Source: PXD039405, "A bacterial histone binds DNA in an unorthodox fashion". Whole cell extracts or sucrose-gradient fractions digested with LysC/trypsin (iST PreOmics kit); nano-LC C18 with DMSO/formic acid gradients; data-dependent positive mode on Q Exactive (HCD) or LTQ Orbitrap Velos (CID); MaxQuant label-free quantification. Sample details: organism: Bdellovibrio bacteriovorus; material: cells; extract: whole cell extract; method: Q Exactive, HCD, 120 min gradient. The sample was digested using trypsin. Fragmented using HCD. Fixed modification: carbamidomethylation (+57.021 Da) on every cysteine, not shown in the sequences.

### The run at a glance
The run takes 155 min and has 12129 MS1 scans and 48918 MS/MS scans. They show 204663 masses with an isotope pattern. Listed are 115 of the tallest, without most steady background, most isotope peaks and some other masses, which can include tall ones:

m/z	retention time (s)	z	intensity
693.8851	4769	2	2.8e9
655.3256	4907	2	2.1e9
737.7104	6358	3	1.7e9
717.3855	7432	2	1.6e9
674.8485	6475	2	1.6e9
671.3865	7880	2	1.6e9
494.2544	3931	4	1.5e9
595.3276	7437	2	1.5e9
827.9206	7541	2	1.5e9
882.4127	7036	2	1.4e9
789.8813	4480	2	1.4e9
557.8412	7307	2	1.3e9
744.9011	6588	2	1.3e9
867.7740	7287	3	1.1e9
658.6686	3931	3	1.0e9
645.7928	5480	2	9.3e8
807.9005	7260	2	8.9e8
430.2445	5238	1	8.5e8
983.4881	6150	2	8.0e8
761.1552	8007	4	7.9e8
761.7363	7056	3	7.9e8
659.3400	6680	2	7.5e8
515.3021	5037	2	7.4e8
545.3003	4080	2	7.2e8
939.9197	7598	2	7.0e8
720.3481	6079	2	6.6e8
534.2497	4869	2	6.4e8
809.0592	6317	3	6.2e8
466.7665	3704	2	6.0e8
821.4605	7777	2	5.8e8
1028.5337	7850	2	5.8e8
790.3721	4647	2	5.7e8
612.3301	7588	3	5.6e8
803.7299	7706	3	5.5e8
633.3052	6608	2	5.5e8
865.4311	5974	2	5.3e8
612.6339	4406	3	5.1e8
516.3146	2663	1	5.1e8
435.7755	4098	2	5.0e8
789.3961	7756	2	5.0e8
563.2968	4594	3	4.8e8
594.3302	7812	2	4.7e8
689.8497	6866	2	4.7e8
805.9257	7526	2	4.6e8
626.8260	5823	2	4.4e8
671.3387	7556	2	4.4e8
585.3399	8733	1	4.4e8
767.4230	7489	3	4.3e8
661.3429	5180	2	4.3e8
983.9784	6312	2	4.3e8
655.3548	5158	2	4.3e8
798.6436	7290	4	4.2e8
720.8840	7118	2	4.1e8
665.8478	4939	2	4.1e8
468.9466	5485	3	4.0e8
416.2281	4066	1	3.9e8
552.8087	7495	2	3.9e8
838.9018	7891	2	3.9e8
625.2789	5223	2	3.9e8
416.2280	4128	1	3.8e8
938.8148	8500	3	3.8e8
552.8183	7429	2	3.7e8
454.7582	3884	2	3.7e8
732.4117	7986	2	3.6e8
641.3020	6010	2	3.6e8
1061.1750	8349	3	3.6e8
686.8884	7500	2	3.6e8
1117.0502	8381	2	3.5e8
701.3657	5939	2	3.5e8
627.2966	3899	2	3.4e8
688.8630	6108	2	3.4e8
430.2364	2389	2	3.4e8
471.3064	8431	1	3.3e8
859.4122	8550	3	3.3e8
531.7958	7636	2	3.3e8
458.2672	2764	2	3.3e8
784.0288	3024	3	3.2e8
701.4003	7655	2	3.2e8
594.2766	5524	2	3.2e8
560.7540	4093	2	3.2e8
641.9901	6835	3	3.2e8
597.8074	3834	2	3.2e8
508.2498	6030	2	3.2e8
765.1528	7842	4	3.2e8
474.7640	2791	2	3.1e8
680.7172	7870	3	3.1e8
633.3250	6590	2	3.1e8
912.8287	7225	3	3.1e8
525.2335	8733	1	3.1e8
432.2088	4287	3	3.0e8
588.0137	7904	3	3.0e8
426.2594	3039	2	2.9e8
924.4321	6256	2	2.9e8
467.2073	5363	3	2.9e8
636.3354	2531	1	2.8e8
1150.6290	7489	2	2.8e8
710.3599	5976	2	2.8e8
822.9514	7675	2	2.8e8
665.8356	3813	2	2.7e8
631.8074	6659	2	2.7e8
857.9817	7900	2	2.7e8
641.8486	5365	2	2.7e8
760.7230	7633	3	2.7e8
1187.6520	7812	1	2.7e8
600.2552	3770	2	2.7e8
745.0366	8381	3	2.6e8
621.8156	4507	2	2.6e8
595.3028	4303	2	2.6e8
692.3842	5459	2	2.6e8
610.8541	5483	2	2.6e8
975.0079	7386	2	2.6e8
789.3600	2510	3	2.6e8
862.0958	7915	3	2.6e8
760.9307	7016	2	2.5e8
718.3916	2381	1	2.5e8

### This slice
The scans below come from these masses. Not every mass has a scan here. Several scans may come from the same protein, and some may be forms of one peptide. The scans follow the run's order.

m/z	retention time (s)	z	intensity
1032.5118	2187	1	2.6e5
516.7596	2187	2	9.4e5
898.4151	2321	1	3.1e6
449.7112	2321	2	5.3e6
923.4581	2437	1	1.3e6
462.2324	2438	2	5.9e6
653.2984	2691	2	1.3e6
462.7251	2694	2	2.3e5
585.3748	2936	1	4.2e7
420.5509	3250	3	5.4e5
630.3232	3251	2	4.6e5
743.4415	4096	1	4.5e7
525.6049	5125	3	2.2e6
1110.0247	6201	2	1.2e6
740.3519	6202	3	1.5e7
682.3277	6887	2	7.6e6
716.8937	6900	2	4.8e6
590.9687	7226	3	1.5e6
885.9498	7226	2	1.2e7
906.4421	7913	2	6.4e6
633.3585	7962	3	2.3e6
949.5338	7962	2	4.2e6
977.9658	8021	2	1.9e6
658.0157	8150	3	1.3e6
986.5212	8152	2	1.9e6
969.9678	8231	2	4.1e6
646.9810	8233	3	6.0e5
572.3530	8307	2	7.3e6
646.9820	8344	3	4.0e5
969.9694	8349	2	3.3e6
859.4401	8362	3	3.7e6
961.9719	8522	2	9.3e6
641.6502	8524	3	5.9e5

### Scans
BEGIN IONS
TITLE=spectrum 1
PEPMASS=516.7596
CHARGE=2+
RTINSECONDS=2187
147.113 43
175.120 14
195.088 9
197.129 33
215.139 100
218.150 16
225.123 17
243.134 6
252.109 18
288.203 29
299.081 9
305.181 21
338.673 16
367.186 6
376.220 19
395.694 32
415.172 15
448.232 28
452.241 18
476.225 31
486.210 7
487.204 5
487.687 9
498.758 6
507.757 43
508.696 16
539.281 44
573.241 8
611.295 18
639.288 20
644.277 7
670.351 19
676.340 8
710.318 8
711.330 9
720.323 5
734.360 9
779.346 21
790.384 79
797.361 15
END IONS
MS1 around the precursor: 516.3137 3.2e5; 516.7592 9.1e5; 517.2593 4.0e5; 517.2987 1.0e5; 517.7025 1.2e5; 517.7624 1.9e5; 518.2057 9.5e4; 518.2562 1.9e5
Candidates, best first:
1. ELGGHYASAK | secure, 99%
Source protein: Flagellar P-ring protein (flgI, Q6MQD7)
Interpreted peaks: 147.113 (y1), 218.150 (y2), 305.181 (y3), 376.220 (y4), 539.281 (y5), 676.340 (y6), 338.673 (y6^2), 367.186 (y7^2), 790.384 (y8), 395.694 (y8^2), 452.241 (y9^2), 243.134 (b2), 225.123 (b2-18), 476.225 (b5-18), 639.288 (b6-18), 710.318 (b7-18), 797.361 (b8-18), 215.139 (a2), 507.757 (precursor-18^2), 195.088 (int. GH), 252.109 (int. GGH), 415.172 (int. GGHY)

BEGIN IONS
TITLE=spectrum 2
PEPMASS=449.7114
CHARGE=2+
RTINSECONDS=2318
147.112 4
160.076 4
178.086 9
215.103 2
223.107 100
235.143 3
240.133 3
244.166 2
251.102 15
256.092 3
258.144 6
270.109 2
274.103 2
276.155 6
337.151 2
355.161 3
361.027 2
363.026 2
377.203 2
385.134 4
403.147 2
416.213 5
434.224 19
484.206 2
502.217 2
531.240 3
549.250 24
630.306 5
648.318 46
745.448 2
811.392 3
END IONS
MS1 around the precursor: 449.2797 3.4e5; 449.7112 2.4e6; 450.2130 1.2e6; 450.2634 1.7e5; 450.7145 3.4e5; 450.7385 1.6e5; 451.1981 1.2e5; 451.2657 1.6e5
Candidates, best first:
1. SYVDGTEK | secure, 99%
Source protein: Outer membrane protein beta-barrel domain-containing protein (Bd1946, Q6MLR1)
Interpreted peaks: 147.112 (y1), 276.155 (y2), 377.203 (y3), 434.224 (y4), 549.250 (y5), 648.318 (y6), 251.102 (b2), 258.144 (y2-18), 416.213 (y4-18), 531.240 (y5-18), 630.306 (y6-18), 223.107 (a2), 215.103 (int. VD), 256.092 (int. DGT-18), 274.103 (int. DGT), 403.147 (int. DGTE)

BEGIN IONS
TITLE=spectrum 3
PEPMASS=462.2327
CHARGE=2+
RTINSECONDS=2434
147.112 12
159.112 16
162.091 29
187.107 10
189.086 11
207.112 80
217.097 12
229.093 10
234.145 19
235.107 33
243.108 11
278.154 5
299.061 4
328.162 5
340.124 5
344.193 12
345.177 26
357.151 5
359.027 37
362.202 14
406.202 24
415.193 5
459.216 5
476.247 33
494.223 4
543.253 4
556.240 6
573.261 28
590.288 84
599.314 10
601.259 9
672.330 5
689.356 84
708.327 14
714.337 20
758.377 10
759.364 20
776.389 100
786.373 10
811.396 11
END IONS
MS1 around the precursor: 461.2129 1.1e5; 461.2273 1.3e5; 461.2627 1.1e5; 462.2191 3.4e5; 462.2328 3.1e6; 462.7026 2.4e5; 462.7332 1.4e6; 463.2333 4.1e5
Candidates, best first:
1. FSVNNQSK | secure, 99%
Source protein: Outer membrane protein beta-barrel domain-containing protein (Bd1946, Q6MLR1)
Interpreted peaks: 147.112 (y1), 234.145 (y2), 362.202 (y3), 476.247 (y4), 590.288 (y5), 689.356 (y6), 776.389 (y7), 235.107 (b2), 344.193 (y3-18), 459.216 (y4-17), 573.261 (y5-17), 672.330 (y6-17), 758.377 (y7-18), 759.364 (y7-17), 217.097 (b2-18), 207.112 (a2), 159.112 (int. SV-28), 187.107 (int. SV), 229.093 (int. NN), 243.108 (int. NQ), 328.162 (int. VNN), 357.151 (int. NNQ), 415.193 (int. SVNN)

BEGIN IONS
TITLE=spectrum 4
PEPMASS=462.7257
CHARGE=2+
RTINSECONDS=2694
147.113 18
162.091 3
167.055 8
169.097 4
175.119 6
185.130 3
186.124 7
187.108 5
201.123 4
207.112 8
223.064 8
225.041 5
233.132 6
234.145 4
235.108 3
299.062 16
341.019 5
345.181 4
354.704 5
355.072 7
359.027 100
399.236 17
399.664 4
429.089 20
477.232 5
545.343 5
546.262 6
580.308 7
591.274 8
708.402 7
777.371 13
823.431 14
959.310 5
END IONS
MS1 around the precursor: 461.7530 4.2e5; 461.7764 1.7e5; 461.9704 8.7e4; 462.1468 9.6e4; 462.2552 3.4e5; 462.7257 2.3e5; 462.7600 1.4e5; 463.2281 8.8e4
Compared with scan 3, the neutral mass is about 0.99 Da heavier. Recurring here: that scan's b2, y1 and y2. Shifted by that mass: that scan's y4 to 477.232, y5 to 591.274, y7 to 777.371.
Candidates, best first:
1. FSVNN[+0.9840]QSK | probable, 85%
2. FSVNNQ[+0.9840]SK | outside chance, 10%
Same sequence; the site is what is uncertain.
Source protein: Outer membrane protein beta-barrel domain-containing protein (Bd1946, Q6MLR1)
Interpreted peaks (best match): 147.113 (y1), 234.145 (y2), 477.232 (y4), 591.274 (y5), 777.371 (y7), 235.108 (b2), 345.181 (y3-17), 207.112 (a2)

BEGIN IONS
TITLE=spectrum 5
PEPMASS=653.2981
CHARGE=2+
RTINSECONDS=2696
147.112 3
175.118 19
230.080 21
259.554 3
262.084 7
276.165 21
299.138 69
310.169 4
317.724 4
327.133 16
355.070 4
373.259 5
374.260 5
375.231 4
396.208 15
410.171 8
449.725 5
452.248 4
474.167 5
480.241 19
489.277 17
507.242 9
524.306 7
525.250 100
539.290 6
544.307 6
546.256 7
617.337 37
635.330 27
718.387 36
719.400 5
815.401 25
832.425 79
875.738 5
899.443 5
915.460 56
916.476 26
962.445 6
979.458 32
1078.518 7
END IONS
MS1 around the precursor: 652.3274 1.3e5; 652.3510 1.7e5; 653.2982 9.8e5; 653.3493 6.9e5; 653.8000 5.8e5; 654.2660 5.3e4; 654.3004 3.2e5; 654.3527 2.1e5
Candidates, best first:
1. YYM[+15.9949]NTQNVTR | secure, 99%
Source protein: Outer membrane protein beta-barrel domain-containing protein (Bd1946, Q6MLR1)
Interpreted peaks: 175.118 (y1), 276.165 (y2), 375.231 (y3), 489.277 (y4), 617.337 (y5), 718.387 (y6), 832.425 (y7), 979.458 (y8), 327.133 (b2), 474.167 (b3), 815.401 (y7-17), 915.460 (y8-64), 962.445 (y8-17), 1078.518 (y9-64), 410.171 (b3-64), 299.138 (a2), 262.084 (int. M[+15.9949]N)

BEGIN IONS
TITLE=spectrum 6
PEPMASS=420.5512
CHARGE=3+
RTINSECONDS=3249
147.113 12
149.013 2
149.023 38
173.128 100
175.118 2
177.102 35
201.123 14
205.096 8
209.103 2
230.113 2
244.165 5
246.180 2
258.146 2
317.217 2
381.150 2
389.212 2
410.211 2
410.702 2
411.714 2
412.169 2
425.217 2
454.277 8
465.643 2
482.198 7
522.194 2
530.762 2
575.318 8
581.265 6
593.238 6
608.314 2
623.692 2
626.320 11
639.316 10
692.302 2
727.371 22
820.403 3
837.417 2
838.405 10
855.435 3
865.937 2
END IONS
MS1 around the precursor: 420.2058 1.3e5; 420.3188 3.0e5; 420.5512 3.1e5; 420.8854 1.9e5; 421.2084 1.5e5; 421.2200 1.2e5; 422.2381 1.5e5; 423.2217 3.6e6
Candidates, best first:
1. SLGFQTGDHAVK | secure, 99%
Source protein: Outer membrane protein beta-barrel domain-containing protein (Bd1946, Q6MLR1)
Interpreted peaks: 147.113 (y1), 246.180 (y2), 317.217 (y3), 454.277 (y4), 626.320 (y6), 727.371 (y7), 855.435 (y8), 201.123 (b2), 258.146 (b3), 608.314 (y6-18), 837.417 (y8-18), 838.405 (y8-17), 173.128 (a2), 177.102 (int. GF-28), 205.096 (int. GF), 209.103 (int. HA), 230.113 (int. QT), 381.150 (int. GDHA)

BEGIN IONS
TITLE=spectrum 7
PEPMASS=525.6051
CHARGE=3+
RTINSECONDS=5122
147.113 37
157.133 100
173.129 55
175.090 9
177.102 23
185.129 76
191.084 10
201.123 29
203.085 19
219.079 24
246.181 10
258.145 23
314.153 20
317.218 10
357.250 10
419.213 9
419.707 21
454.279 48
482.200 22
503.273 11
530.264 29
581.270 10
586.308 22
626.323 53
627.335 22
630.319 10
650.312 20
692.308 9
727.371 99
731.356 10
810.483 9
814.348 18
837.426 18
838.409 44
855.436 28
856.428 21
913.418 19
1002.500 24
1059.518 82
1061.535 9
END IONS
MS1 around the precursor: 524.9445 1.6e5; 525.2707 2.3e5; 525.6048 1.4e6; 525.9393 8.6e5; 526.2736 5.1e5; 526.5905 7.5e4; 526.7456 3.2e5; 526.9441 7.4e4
Compared with scan 6, this peptide measures about 315.16 Da heavier. Recurring here: scan 6's y1, y2, y3, y4, y6, y7 and y8.
Candidates, best first:
1. LAMSLGFQTGDHAVK | secure, 99%
Source protein: Outer membrane protein beta-barrel domain-containing protein (Bd1946, Q6MLR1)
Interpreted peaks: 147.113 (y1), 246.181 (y2), 317.218 (y3), 454.279 (y4), 626.323 (y6), 727.371 (y7), 855.436 (y8), 1002.500 (y9), 1059.518 (y10), 530.264 (y10^2), 630.319 (y12^2), 731.356 (y14^2), 185.129 (b2), 837.426 (y8-18), 838.409 (y8-17), 419.213 (y8-18^2), 419.707 (y8-17^2), 157.133 (a2), 173.129 (int. SL-28), 175.090 (int. AM-28), 191.084 (int. MS-28), 201.123 (int. SL), 203.085 (int. AM), 219.079 (int. MS), 258.145 (int. SLG)

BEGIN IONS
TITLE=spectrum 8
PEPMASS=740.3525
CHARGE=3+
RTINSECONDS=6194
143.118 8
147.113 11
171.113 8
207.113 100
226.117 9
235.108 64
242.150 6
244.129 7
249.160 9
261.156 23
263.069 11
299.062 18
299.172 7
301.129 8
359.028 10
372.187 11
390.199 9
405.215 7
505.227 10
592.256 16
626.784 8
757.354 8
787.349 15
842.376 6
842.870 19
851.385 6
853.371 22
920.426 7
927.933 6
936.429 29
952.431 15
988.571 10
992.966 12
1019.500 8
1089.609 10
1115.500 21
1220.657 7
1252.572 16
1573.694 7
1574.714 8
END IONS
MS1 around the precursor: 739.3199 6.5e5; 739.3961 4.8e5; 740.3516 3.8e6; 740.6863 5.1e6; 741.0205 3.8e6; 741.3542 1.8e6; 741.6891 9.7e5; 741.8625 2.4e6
Candidates, best first:
1. AYLGLQGTYHYVNFSDENK | probable, 95%
Source protein: Outer membrane protein beta-barrel domain-containing protein (Bd1946, Q6MLR1)
Interpreted peaks: 147.113 (y1), 261.156 (y2), 390.199 (y3), 505.227 (y4), 592.256 (y5), 853.371 (y7), 952.431 (y8), 1115.500 (y9), 1252.572 (y10), 626.784 (y10^2), 1573.694 (y13), 787.349 (y13^2), 851.385 (y14^2), 936.429 (y16^2), 992.966 (y17^2), 235.108 (b2), 405.215 (b4), 244.129 (y2-17), 372.187 (y3-18), 842.376 (y14-18^2), 842.870 (y14-17^2), 207.113 (a2), 143.118 (int. LG-28), 171.113 (int. LG), 242.150 (int. LQ), 299.172 (int. GLQ), 301.129 (int. YH)

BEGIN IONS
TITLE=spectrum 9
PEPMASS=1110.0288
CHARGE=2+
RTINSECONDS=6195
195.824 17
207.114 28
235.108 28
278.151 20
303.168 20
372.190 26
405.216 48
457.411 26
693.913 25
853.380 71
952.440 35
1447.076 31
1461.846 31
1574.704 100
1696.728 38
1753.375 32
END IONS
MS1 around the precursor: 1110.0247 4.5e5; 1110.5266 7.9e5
The same neutral mass as scan 8, at another charge and at about the same time. The peaks in common include that scan's b2, b4, y7 and y8.
Candidates, best first:
1. AYLGLQGTYHYVNFSDENK | uncertain, 55%
Source protein: Outer membrane protein beta-barrel domain-containing protein (Bd1946, Q6MLR1), if the peptide is right
Interpreted peaks: 853.380 (y7), 952.440 (y8), 235.108 (b2), 405.216 (b4), 372.190 (y3-18), 207.114 (a2)

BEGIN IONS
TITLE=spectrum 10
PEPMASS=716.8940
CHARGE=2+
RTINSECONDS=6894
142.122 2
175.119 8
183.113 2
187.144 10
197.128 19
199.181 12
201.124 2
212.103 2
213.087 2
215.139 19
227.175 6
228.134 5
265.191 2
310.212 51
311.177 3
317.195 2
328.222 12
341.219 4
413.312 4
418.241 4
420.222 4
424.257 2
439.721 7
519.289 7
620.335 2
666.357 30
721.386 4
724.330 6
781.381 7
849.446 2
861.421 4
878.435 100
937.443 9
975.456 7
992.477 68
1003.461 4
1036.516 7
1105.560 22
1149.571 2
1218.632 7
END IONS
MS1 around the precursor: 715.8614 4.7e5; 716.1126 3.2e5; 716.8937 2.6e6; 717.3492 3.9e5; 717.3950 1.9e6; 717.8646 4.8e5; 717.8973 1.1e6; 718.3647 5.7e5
Candidates, best first:
1. LTLINPDFTTAAR | secure, 99%
Source protein: Flagellar P-ring protein (flgI, Q6MQD7)
Interpreted peaks: 175.119 (y1), 317.195 (y3), 418.241 (y4), 519.289 (y5), 666.357 (y6), 781.381 (y7), 878.435 (y8), 439.721 (y8^2), 992.477 (y9), 1105.560 (y10), 215.139 (b2), 328.222 (b3), 975.456 (y9-17), 197.128 (b2-18), 310.212 (b3-18), 187.144 (a2), 199.181 (int. LI-28), 212.103 (int. NP), 213.087 (int. PD), 227.175 (int. LI), 228.134 (int. IN), 341.219 (int. LIN)

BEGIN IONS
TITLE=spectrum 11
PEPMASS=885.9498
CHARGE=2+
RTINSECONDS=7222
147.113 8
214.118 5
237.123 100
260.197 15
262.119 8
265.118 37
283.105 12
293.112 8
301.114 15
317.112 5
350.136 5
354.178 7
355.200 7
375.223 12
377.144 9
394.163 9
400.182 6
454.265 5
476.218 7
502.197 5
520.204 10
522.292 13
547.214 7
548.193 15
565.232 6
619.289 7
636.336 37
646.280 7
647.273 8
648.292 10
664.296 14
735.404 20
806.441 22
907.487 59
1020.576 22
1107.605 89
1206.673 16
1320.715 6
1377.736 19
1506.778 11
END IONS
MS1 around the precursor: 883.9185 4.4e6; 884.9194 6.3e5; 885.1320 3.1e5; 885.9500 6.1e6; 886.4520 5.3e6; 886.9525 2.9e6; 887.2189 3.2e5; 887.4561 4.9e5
Candidates, best first:
1. TYEGNVSITAVNFDLK | secure, 99%
Source protein: Outer membrane protein beta-barrel domain-containing protein (Bd1946, Q6MLR1)
Interpreted peaks: 147.113 (y1), 260.197 (y2), 375.223 (y3), 522.292 (y4), 636.336 (y5), 735.404 (y6), 806.441 (y7), 907.487 (y8), 1020.576 (y9), 1107.605 (y10), 1206.673 (y11), 1320.715 (y12), 1377.736 (y13), 1506.778 (y14), 265.118 (b2), 394.163 (b3), 664.296 (b6), 547.214 (b5-18), 548.193 (b5-17), 646.280 (b6-18), 647.273 (b6-17), 237.123 (a2), 214.118 (int. NV), 262.119 (int. NF), 283.105 (int. EGN-18), 293.112 (int. YE), 301.114 (int. EGN), 350.136 (int. YEG), 377.144 (int. NFD), 400.182 (int. EGNV)

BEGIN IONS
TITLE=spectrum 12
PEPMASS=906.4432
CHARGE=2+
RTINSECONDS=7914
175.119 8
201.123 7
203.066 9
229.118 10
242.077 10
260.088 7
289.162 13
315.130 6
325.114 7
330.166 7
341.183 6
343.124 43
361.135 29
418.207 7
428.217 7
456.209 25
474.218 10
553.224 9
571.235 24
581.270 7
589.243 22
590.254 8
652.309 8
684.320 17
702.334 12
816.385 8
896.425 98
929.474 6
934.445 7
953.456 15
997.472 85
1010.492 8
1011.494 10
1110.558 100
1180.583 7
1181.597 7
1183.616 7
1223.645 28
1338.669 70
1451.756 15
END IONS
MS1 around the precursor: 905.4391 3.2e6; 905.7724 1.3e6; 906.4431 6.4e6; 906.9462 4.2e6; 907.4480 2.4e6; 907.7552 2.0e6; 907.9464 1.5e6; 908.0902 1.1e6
Candidates, best first:
1. DSGTIDIITPFAYENR | secure, 99%
Source protein: Flagellar P-ring protein (flgI, Q6MQD7)
Interpreted peaks: 175.119 (y1), 289.162 (y2), 418.207 (y3), 581.270 (y4), 652.309 (y5), 896.425 (y7), 997.472 (y8), 1110.558 (y9), 1223.645 (y10), 1338.669 (y11), 1451.756 (y12), 203.066 (b2), 260.088 (b3), 361.135 (b4), 474.218 (b5), 589.243 (b6), 702.334 (b7), 242.077 (b3-18), 343.124 (b4-18), 456.209 (b5-18), 571.235 (b6-18), 684.320 (b7-18), 201.123 (int. ID-28), 229.118 (int. ID), 330.166 (int. TID)

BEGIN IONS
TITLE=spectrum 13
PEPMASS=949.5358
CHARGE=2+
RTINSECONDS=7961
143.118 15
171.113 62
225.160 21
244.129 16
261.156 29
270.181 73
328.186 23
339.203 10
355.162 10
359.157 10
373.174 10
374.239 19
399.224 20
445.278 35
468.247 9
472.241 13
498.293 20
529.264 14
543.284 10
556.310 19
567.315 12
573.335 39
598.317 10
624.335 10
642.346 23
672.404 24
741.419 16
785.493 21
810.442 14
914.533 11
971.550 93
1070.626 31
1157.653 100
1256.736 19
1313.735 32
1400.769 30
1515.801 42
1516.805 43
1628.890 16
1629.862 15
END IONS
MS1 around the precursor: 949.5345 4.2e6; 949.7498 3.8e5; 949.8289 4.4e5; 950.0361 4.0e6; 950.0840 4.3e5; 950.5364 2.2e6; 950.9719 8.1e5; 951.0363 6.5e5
Candidates, best first:
1. VAVLDSGVSVGELVQALNK | secure, 99%
Source protein: Flagellar P-ring protein (flgI, Q6MQD7)
Interpreted peaks: 261.156 (y2), 374.239 (y3), 445.278 (y4), 573.335 (y5), 672.404 (y6), 785.493 (y7), 914.533 (y8), 971.550 (y9), 1070.626 (y10), 1157.653 (y11), 1313.735 (y13), 1400.769 (y14), 1515.801 (y15), 1628.890 (y16), 171.113 (b2), 270.181 (b3), 498.293 (b5), 642.346 (b7), 741.419 (b8), 244.129 (y2-17), 556.310 (y5-17), 567.315 (b6-18), 624.335 (b7-18), 810.442 (b9-18), 143.118 (a2), 328.186 (int. VLD), 359.157 (int. DSGV), 373.174 (int. LDSG), 399.224 (int. AVLD), 1516.805 (y15 isotope)

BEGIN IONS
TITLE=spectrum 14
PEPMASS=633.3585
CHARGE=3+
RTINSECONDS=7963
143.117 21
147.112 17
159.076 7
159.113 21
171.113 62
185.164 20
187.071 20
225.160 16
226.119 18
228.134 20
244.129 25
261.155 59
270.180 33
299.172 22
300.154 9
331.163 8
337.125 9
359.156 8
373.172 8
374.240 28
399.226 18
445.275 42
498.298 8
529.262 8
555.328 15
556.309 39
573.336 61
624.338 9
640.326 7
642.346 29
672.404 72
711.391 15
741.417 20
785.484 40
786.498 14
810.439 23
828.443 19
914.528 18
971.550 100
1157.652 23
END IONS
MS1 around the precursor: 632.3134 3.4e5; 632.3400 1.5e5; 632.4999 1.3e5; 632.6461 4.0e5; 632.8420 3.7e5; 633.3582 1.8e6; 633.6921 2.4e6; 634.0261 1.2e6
The same neutral mass as scan 13, at another charge and at about the same time. The peaks in common include that scan's y3, y4, y5, y6, y7, y8, y9 and y11.
Candidates, best first:
1. VAVLDSGVSVGELVQALNK | secure, 99%
Source protein: Flagellar P-ring protein (flgI, Q6MQD7)
Interpreted peaks: 147.112 (y1), 261.155 (y2), 374.240 (y3), 445.275 (y4), 573.336 (y5), 672.404 (y6), 785.484 (y7), 914.528 (y8), 971.550 (y9), 1157.652 (y11), 171.113 (b2), 270.180 (b3), 498.298 (b5), 642.346 (b7), 741.417 (b8), 828.443 (b9), 244.129 (y2-17), 556.309 (y5-17), 624.338 (b7-18), 810.439 (b9-18), 143.117 (a2), 159.076 (int. GE-28), 187.071 (int. GE), 228.134 (int. VQ), 299.172 (int. VQA), 300.154 (int. GEL), 331.163 (int. SGVS), 359.156 (int. DSGV), 373.172 (int. LDSG), 399.226 (int. AVLD)

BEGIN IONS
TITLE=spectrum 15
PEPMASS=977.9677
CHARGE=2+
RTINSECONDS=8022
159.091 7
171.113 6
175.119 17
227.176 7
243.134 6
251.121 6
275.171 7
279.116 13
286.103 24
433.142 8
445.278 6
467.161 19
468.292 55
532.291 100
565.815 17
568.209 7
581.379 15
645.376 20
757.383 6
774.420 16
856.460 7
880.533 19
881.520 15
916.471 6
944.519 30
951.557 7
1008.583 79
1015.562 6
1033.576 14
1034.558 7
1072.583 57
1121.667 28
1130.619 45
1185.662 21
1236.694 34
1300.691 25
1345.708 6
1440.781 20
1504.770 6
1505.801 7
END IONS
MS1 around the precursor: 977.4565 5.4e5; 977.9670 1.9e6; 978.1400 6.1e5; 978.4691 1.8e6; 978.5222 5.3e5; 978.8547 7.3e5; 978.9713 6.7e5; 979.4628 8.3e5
Candidates, best first:
1. DSTM[+15.9949]GFDIGAGLEIPLM[+15.9949]R | secure, 99%
Source protein: Outer membrane protein beta-barrel domain-containing protein (Bd1946, Q6MLR1)
Interpreted peaks: 175.119 (y1), 532.291 (y4), 645.376 (y5), 774.420 (y6), 944.519 (y8), 1015.562 (y9), 1072.583 (y10), 1185.662 (y11), 1300.691 (y12), 1504.770 (y14), 468.292 (y4-64), 581.379 (y5-64), 757.383 (y6-17), 951.557 (y9-64), 1008.583 (y10-64), 1121.667 (y11-64), 1236.694 (y12-64), 1440.781 (y14-64), 286.103 (b3-18), 433.142 (b4-18), 171.113 (int. IG), 243.134 (int. LE), 467.161 (int. M[+15.9949]GFD)

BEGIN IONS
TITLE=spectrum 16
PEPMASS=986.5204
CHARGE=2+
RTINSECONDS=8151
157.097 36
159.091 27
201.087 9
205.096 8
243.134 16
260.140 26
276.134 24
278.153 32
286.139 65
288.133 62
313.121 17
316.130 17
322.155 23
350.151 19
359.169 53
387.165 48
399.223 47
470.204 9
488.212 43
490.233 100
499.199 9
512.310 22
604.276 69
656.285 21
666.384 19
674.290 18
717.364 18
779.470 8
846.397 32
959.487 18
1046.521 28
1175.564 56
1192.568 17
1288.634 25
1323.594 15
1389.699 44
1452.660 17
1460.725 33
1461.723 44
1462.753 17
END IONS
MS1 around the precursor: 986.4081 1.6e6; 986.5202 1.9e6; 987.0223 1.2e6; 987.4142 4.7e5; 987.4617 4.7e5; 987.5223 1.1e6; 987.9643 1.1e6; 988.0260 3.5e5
Candidates, best first:
1. GVELLATIESIEINPDMK | secure, 99%
Source protein: Flagellar P-ring protein (flgI, Q6MQD7)
Interpreted peaks: 278.153 (y2), 490.233 (y4), 604.276 (y5), 717.364 (y6), 846.397 (y7), 959.487 (y8), 1046.521 (y9), 1175.564 (y10), 1288.634 (y11), 1389.699 (y12), 1460.725 (y13), 157.097 (b2), 286.139 (b3), 399.223 (b4), 512.310 (b5), 666.384 (b7-18), 779.470 (b8-18), 243.134 (int. EL), 1461.723 (y13 isotope)

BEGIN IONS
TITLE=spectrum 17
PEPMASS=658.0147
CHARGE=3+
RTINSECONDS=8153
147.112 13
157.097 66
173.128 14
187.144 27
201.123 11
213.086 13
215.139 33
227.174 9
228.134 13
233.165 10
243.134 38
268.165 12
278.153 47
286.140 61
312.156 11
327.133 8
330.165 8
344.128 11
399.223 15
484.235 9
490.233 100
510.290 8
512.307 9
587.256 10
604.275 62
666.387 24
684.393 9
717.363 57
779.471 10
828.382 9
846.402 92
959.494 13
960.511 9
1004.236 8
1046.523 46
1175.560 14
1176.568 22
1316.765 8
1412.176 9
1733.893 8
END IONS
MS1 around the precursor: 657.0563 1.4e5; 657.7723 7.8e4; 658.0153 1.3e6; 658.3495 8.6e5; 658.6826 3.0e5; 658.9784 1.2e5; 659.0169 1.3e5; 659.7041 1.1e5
The same neutral mass as scan 16, in a different charge state and at about the same time. The peaks in common include that scan's y2, y4, y5, y6, y7, y8, y9 and y10.
Candidates, best first:
1. GVELLATIESIEINPDMK | secure, 99%
Source protein: Flagellar P-ring protein (flgI, Q6MQD7)
Interpreted peaks: 147.112 (y1), 278.153 (y2), 490.233 (y4), 604.275 (y5), 717.363 (y6), 846.402 (y7), 959.494 (y8), 1046.523 (y9), 1175.560 (y10), 157.097 (b2), 286.140 (b3), 399.223 (b4), 512.307 (b5), 684.393 (b7), 666.387 (b7-18), 779.471 (b8-18), 173.128 (int. SI-28), 187.144 (int. TI-28), 201.123 (int. SI), 213.086 (int. PD), 215.139 (int. TI), 227.174 (int. LL), 228.134 (int. IN), 243.134 (int. EL), 312.156 (int. IES-18), 330.165 (int. IES), 344.128 (int. PDM)

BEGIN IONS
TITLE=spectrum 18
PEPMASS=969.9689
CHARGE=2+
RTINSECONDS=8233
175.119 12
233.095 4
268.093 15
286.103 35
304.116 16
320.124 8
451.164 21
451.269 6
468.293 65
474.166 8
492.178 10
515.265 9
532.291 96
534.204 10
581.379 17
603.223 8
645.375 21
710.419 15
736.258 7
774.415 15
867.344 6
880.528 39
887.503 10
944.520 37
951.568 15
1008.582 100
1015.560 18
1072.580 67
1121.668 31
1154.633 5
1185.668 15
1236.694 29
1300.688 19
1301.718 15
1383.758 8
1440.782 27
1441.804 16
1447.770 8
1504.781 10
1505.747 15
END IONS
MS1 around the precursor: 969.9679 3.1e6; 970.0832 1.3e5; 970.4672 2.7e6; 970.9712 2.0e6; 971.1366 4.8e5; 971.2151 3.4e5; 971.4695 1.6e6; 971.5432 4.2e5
Relative to scan 15, the neutral mass is about 16.00 Da lighter. Recurring here: scan 15's y5, y6, y8, y9, y10, y11, y12 and y14.
Candidates, best first:
1. DSTMGFDIGAGLEIPLM[+15.9949]R | secure, 99%
Source protein: Outer membrane protein beta-barrel domain-containing protein (Bd1946, Q6MLR1)
Interpreted peaks: 175.119 (y1), 532.291 (y4), 645.375 (y5), 774.415 (y6), 887.503 (y7), 944.520 (y8), 1015.560 (y9), 1072.580 (y10), 1185.668 (y11), 1300.688 (y12), 1447.770 (y13), 1504.781 (y14), 304.116 (b3), 492.178 (b5), 867.344 (b8), 468.293 (y4-64), 515.265 (y4-17), 581.379 (y5-64), 710.419 (y6-64), 880.528 (y8-64), 1008.582 (y10-64), 1121.668 (y11-64), 1236.694 (y12-64), 1383.758 (y13-64), 1440.782 (y14-64), 286.103 (b3-18), 474.166 (b5-18), 736.258 (b7-18), 233.095 (int. TM), 320.124 (int. STM), 451.164 (int. MGFD)

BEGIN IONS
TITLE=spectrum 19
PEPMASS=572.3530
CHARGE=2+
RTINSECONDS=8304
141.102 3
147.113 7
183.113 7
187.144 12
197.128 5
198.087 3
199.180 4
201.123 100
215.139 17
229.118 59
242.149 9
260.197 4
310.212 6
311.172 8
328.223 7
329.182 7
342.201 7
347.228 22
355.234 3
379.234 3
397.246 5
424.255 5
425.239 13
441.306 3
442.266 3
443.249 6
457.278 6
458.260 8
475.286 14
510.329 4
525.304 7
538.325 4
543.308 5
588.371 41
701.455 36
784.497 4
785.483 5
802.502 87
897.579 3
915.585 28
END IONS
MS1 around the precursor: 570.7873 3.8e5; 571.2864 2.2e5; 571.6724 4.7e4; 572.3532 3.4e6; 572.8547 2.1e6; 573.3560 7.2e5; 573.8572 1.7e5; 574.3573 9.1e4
Candidates, best first:
1. DLITILQSIK | secure, 99%
Source protein: Flagellar P-ring protein (flgI, Q6MQD7)
Interpreted peaks: 147.113 (y1), 260.197 (y2), 347.228 (y3), 475.286 (y4), 588.371 (y5), 701.455 (y6), 802.502 (y7), 915.585 (y8), 229.118 (b2), 342.201 (b3), 443.249 (b4), 457.278 (y4-18), 458.260 (y4-17), 784.497 (y7-18), 785.483 (y7-17), 897.579 (y8-18), 425.239 (b4-18), 538.325 (b5-18), 201.123 (a2), 187.144 (int. IT-28), 197.128 (int. IT-18), 215.139 (int. IT), 242.149 (int. LQ), 310.212 (int. LIT-18), 311.172 (int. LQS-18), 328.223 (int. LIT), 329.182 (int. LQS), 355.234 (int. ILQ), 441.306 (int. LITI), 442.266 (int. ILQS)

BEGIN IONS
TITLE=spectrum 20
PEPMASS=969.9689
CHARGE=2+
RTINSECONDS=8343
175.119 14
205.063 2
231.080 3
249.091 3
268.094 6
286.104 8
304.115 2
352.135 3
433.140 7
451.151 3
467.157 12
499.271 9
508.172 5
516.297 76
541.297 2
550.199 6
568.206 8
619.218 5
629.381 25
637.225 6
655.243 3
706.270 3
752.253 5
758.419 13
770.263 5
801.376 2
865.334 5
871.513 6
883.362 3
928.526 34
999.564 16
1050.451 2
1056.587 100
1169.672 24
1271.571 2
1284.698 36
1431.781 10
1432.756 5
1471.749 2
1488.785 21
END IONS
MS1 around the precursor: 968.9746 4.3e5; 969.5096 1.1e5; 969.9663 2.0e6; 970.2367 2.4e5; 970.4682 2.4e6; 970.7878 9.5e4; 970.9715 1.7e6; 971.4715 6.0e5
Relative to scan 15, the neutral mass is about 16.00 Da lighter. Recurring here: that scan's y1. Moved by the same mass: scan 15's y4 to 516.297, y5 to 629.381, y6 to 758.419, y8 to 928.526, y9 to 999.564.
Candidates, best first:
1. DSTM[+15.9949]GFDIGAGLEIPLMR | secure, 99%
Source protein: Outer membrane protein beta-barrel domain-containing protein (Bd1946, Q6MLR1)
Interpreted peaks: 175.119 (y1), 516.297 (y4), 629.381 (y5), 758.419 (y6), 871.513 (y7), 928.526 (y8), 999.564 (y9), 1056.587 (y10), 1169.672 (y11), 1284.698 (y12), 1431.781 (y13), 1488.785 (y14), 304.115 (b3), 451.151 (b4), 508.172 (b5), 655.243 (b6), 770.263 (b7), 883.362 (b8), 499.271 (y4-17), 1471.749 (y14-17), 286.104 (b3-18), 433.140 (b4-18), 637.225 (b6-18), 706.270 (b7-64), 752.253 (b7-18), 865.334 (b8-18), 205.063 (int. M[+15.9949]G), 231.080 (int. TM[+15.9949]-18), 249.091 (int. TM[+15.9949]), 352.135 (int. M[+15.9949]GF), 467.157 (int. M[+15.9949]GFD)

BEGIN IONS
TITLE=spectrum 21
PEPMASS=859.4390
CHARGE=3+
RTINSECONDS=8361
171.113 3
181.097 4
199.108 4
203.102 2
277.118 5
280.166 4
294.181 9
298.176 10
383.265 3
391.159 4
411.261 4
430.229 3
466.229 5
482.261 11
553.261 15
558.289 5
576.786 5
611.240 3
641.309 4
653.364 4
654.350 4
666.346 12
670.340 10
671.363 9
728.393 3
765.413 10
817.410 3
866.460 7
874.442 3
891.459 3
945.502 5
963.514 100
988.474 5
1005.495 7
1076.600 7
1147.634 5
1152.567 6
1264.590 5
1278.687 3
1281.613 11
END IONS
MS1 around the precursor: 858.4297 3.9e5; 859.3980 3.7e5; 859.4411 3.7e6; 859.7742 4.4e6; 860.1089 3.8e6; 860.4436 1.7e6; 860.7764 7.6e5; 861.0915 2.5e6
Candidates, best first: unassigned

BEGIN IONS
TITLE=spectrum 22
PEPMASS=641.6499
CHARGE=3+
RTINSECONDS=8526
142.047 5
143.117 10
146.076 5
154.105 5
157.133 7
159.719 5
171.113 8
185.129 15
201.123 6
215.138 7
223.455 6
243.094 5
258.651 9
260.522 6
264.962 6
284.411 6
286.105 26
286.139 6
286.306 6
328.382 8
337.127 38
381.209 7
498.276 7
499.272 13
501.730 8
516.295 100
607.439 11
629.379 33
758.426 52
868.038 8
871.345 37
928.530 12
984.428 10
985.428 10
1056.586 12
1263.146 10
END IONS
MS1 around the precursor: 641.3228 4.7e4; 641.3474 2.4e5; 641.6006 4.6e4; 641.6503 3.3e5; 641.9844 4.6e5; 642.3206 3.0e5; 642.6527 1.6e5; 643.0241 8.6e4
Relative to scan 18, this peptide measures about 16.00 Da lighter. Moved by the same mass: that scan's y4 to 516.295, y5 to 629.379, y6 to 758.426, y8 to 928.530, y10 to 1056.586.
Candidates, best first:
1. DSTMGFDIGAGLEIPLMR | probable, 90%
Source protein: Outer membrane protein beta-barrel domain-containing protein (Bd1946, Q6MLR1)
Interpreted peaks: 516.295 (y4), 258.651 (y4^2), 629.379 (y5), 758.426 (y6), 928.530 (y8), 1056.586 (y10), 499.272 (y4-17), 286.105 (b3-18), 143.117 (int. IG-28), 171.113 (int. IG), 286.139 (int. DIG)

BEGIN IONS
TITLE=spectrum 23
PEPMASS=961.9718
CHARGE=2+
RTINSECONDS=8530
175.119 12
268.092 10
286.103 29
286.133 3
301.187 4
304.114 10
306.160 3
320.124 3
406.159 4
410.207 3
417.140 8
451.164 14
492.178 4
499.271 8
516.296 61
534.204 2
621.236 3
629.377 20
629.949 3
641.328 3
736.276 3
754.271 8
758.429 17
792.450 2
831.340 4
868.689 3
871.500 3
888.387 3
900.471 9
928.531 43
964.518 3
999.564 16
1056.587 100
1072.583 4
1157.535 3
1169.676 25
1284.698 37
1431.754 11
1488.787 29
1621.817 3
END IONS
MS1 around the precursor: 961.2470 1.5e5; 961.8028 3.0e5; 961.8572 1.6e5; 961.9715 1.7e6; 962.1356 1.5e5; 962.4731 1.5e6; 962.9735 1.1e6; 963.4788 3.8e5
Same neutral mass as scan 22, at another charge and at about the same time. Shared peaks include that scan's y4, y5, y6, y8 and y10.
Candidates, best first:
1. DSTMGFDIGAGLEIPLMR | secure, 99%
Source protein: Outer membrane protein beta-barrel domain-containing protein (Bd1946, Q6MLR1)
Interpreted peaks: 175.119 (y1), 306.160 (y2), 516.296 (y4), 629.377 (y5), 758.429 (y6), 871.500 (y7), 928.531 (y8), 999.564 (y9), 1056.587 (y10), 1169.676 (y11), 1284.698 (y12), 1431.754 (y13), 1488.787 (y14), 304.114 (b3), 492.178 (b5), 754.271 (b7), 499.271 (y4-17), 286.103 (b3-18), 417.140 (b4-18), 621.236 (b6-18), 320.124 (int. GFD), 451.164 (int. MGFD)

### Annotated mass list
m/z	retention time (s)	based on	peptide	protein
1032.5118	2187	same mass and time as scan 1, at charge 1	ELGGHYASAK	flgI
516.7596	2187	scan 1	ELGGHYASAK	flgI
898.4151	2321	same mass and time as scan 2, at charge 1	SYVDGTEK	Outer membrane protein beta-barrel domain-containing protein (Q6MLR1)
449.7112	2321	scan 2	SYVDGTEK	Outer membrane protein beta-barrel domain-containing protein (Q6MLR1)
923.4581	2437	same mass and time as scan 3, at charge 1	FSVNNQSK	Outer membrane protein beta-barrel domain-containing protein (Q6MLR1)
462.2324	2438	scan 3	FSVNNQSK	Outer membrane protein beta-barrel domain-containing protein (Q6MLR1)
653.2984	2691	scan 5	YYM[+15.9949]NTQNVTR	Outer membrane protein beta-barrel domain-containing protein (Q6MLR1)
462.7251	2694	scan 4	FSVNN[+0.9840]QSK (site uncertain)	Outer membrane protein beta-barrel domain-containing protein (Q6MLR1)
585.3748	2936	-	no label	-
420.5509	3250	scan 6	SLGFQTGDHAVK	Outer membrane protein beta-barrel domain-containing protein (Q6MLR1)
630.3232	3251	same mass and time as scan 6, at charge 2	SLGFQTGDHAVK	Outer membrane protein beta-barrel domain-containing protein (Q6MLR1)
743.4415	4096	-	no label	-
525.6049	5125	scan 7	LAMSLGFQTGDHAVK	Outer membrane protein beta-barrel domain-containing protein (Q6MLR1)
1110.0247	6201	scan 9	AYLGLQGTYHYVNFSDENK (uncertain)	Outer membrane protein beta-barrel domain-containing protein (Q6MLR1), if the peptide is right
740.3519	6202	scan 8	AYLGLQGTYHYVNFSDENK	Outer membrane protein beta-barrel domain-containing protein (Q6MLR1)
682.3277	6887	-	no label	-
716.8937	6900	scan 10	LTLINPDFTTAAR	flgI
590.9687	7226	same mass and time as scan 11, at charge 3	TYEGNVSITAVNFDLK	Outer membrane protein beta-barrel domain-containing protein (Q6MLR1)
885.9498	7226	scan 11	TYEGNVSITAVNFDLK	Outer membrane protein beta-barrel domain-containing protein (Q6MLR1)
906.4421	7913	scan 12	DSGTIDIITPFAYENR	flgI
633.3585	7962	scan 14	VAVLDSGVSVGELVQALNK	flgI
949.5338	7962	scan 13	VAVLDSGVSVGELVQALNK	flgI
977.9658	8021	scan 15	DSTM[+15.9949]GFDIGAGLEIPLM[+15.9949]R	Outer membrane protein beta-barrel domain-containing protein (Q6MLR1)
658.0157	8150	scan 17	GVELLATIESIEINPDMK	flgI
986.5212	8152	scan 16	GVELLATIESIEINPDMK	flgI
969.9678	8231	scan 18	DSTMGFDIGAGLEIPLM[+15.9949]R	Outer membrane protein beta-barrel domain-containing protein (Q6MLR1)
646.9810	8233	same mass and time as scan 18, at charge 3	DSTMGFDIGAGLEIPLM[+15.9949]R	Outer membrane protein beta-barrel domain-containing protein (Q6MLR1)
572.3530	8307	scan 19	DLITILQSIK	flgI
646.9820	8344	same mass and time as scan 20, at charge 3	DSTM[+15.9949]GFDIGAGLEIPLMR	Outer membrane protein beta-barrel domain-containing protein (Q6MLR1)
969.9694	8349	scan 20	DSTM[+15.9949]GFDIGAGLEIPLMR	Outer membrane protein beta-barrel domain-containing protein (Q6MLR1)
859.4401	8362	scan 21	no label	-
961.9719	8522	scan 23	DSTMGFDIGAGLEIPLMR	Outer membrane protein beta-barrel domain-containing protein (Q6MLR1)
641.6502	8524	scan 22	DSTMGFDIGAGLEIPLMR	Outer membrane protein beta-barrel domain-containing protein (Q6MLR1)

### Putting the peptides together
- Scans 1, 10, 12, 13, 14, 16, 17 and 19: 6 peptides of Flagellar P-ring protein (flgI, Q6MQD7). These scans cover residues 181-193, 201-244, 289-307 and 314-323 of its 335 residues.
- Scans 2, 3, 4, 5, 6, 7, 8, 11, 15, 18, 20, 22 and 23: 8 peptides of Outer membrane protein beta-barrel domain-containing protein (Bd1946, Q6MLR1). These scans cover residues 111-159, 190-207 and 210-236 of its 256 residues. Scan 9 may belong here too.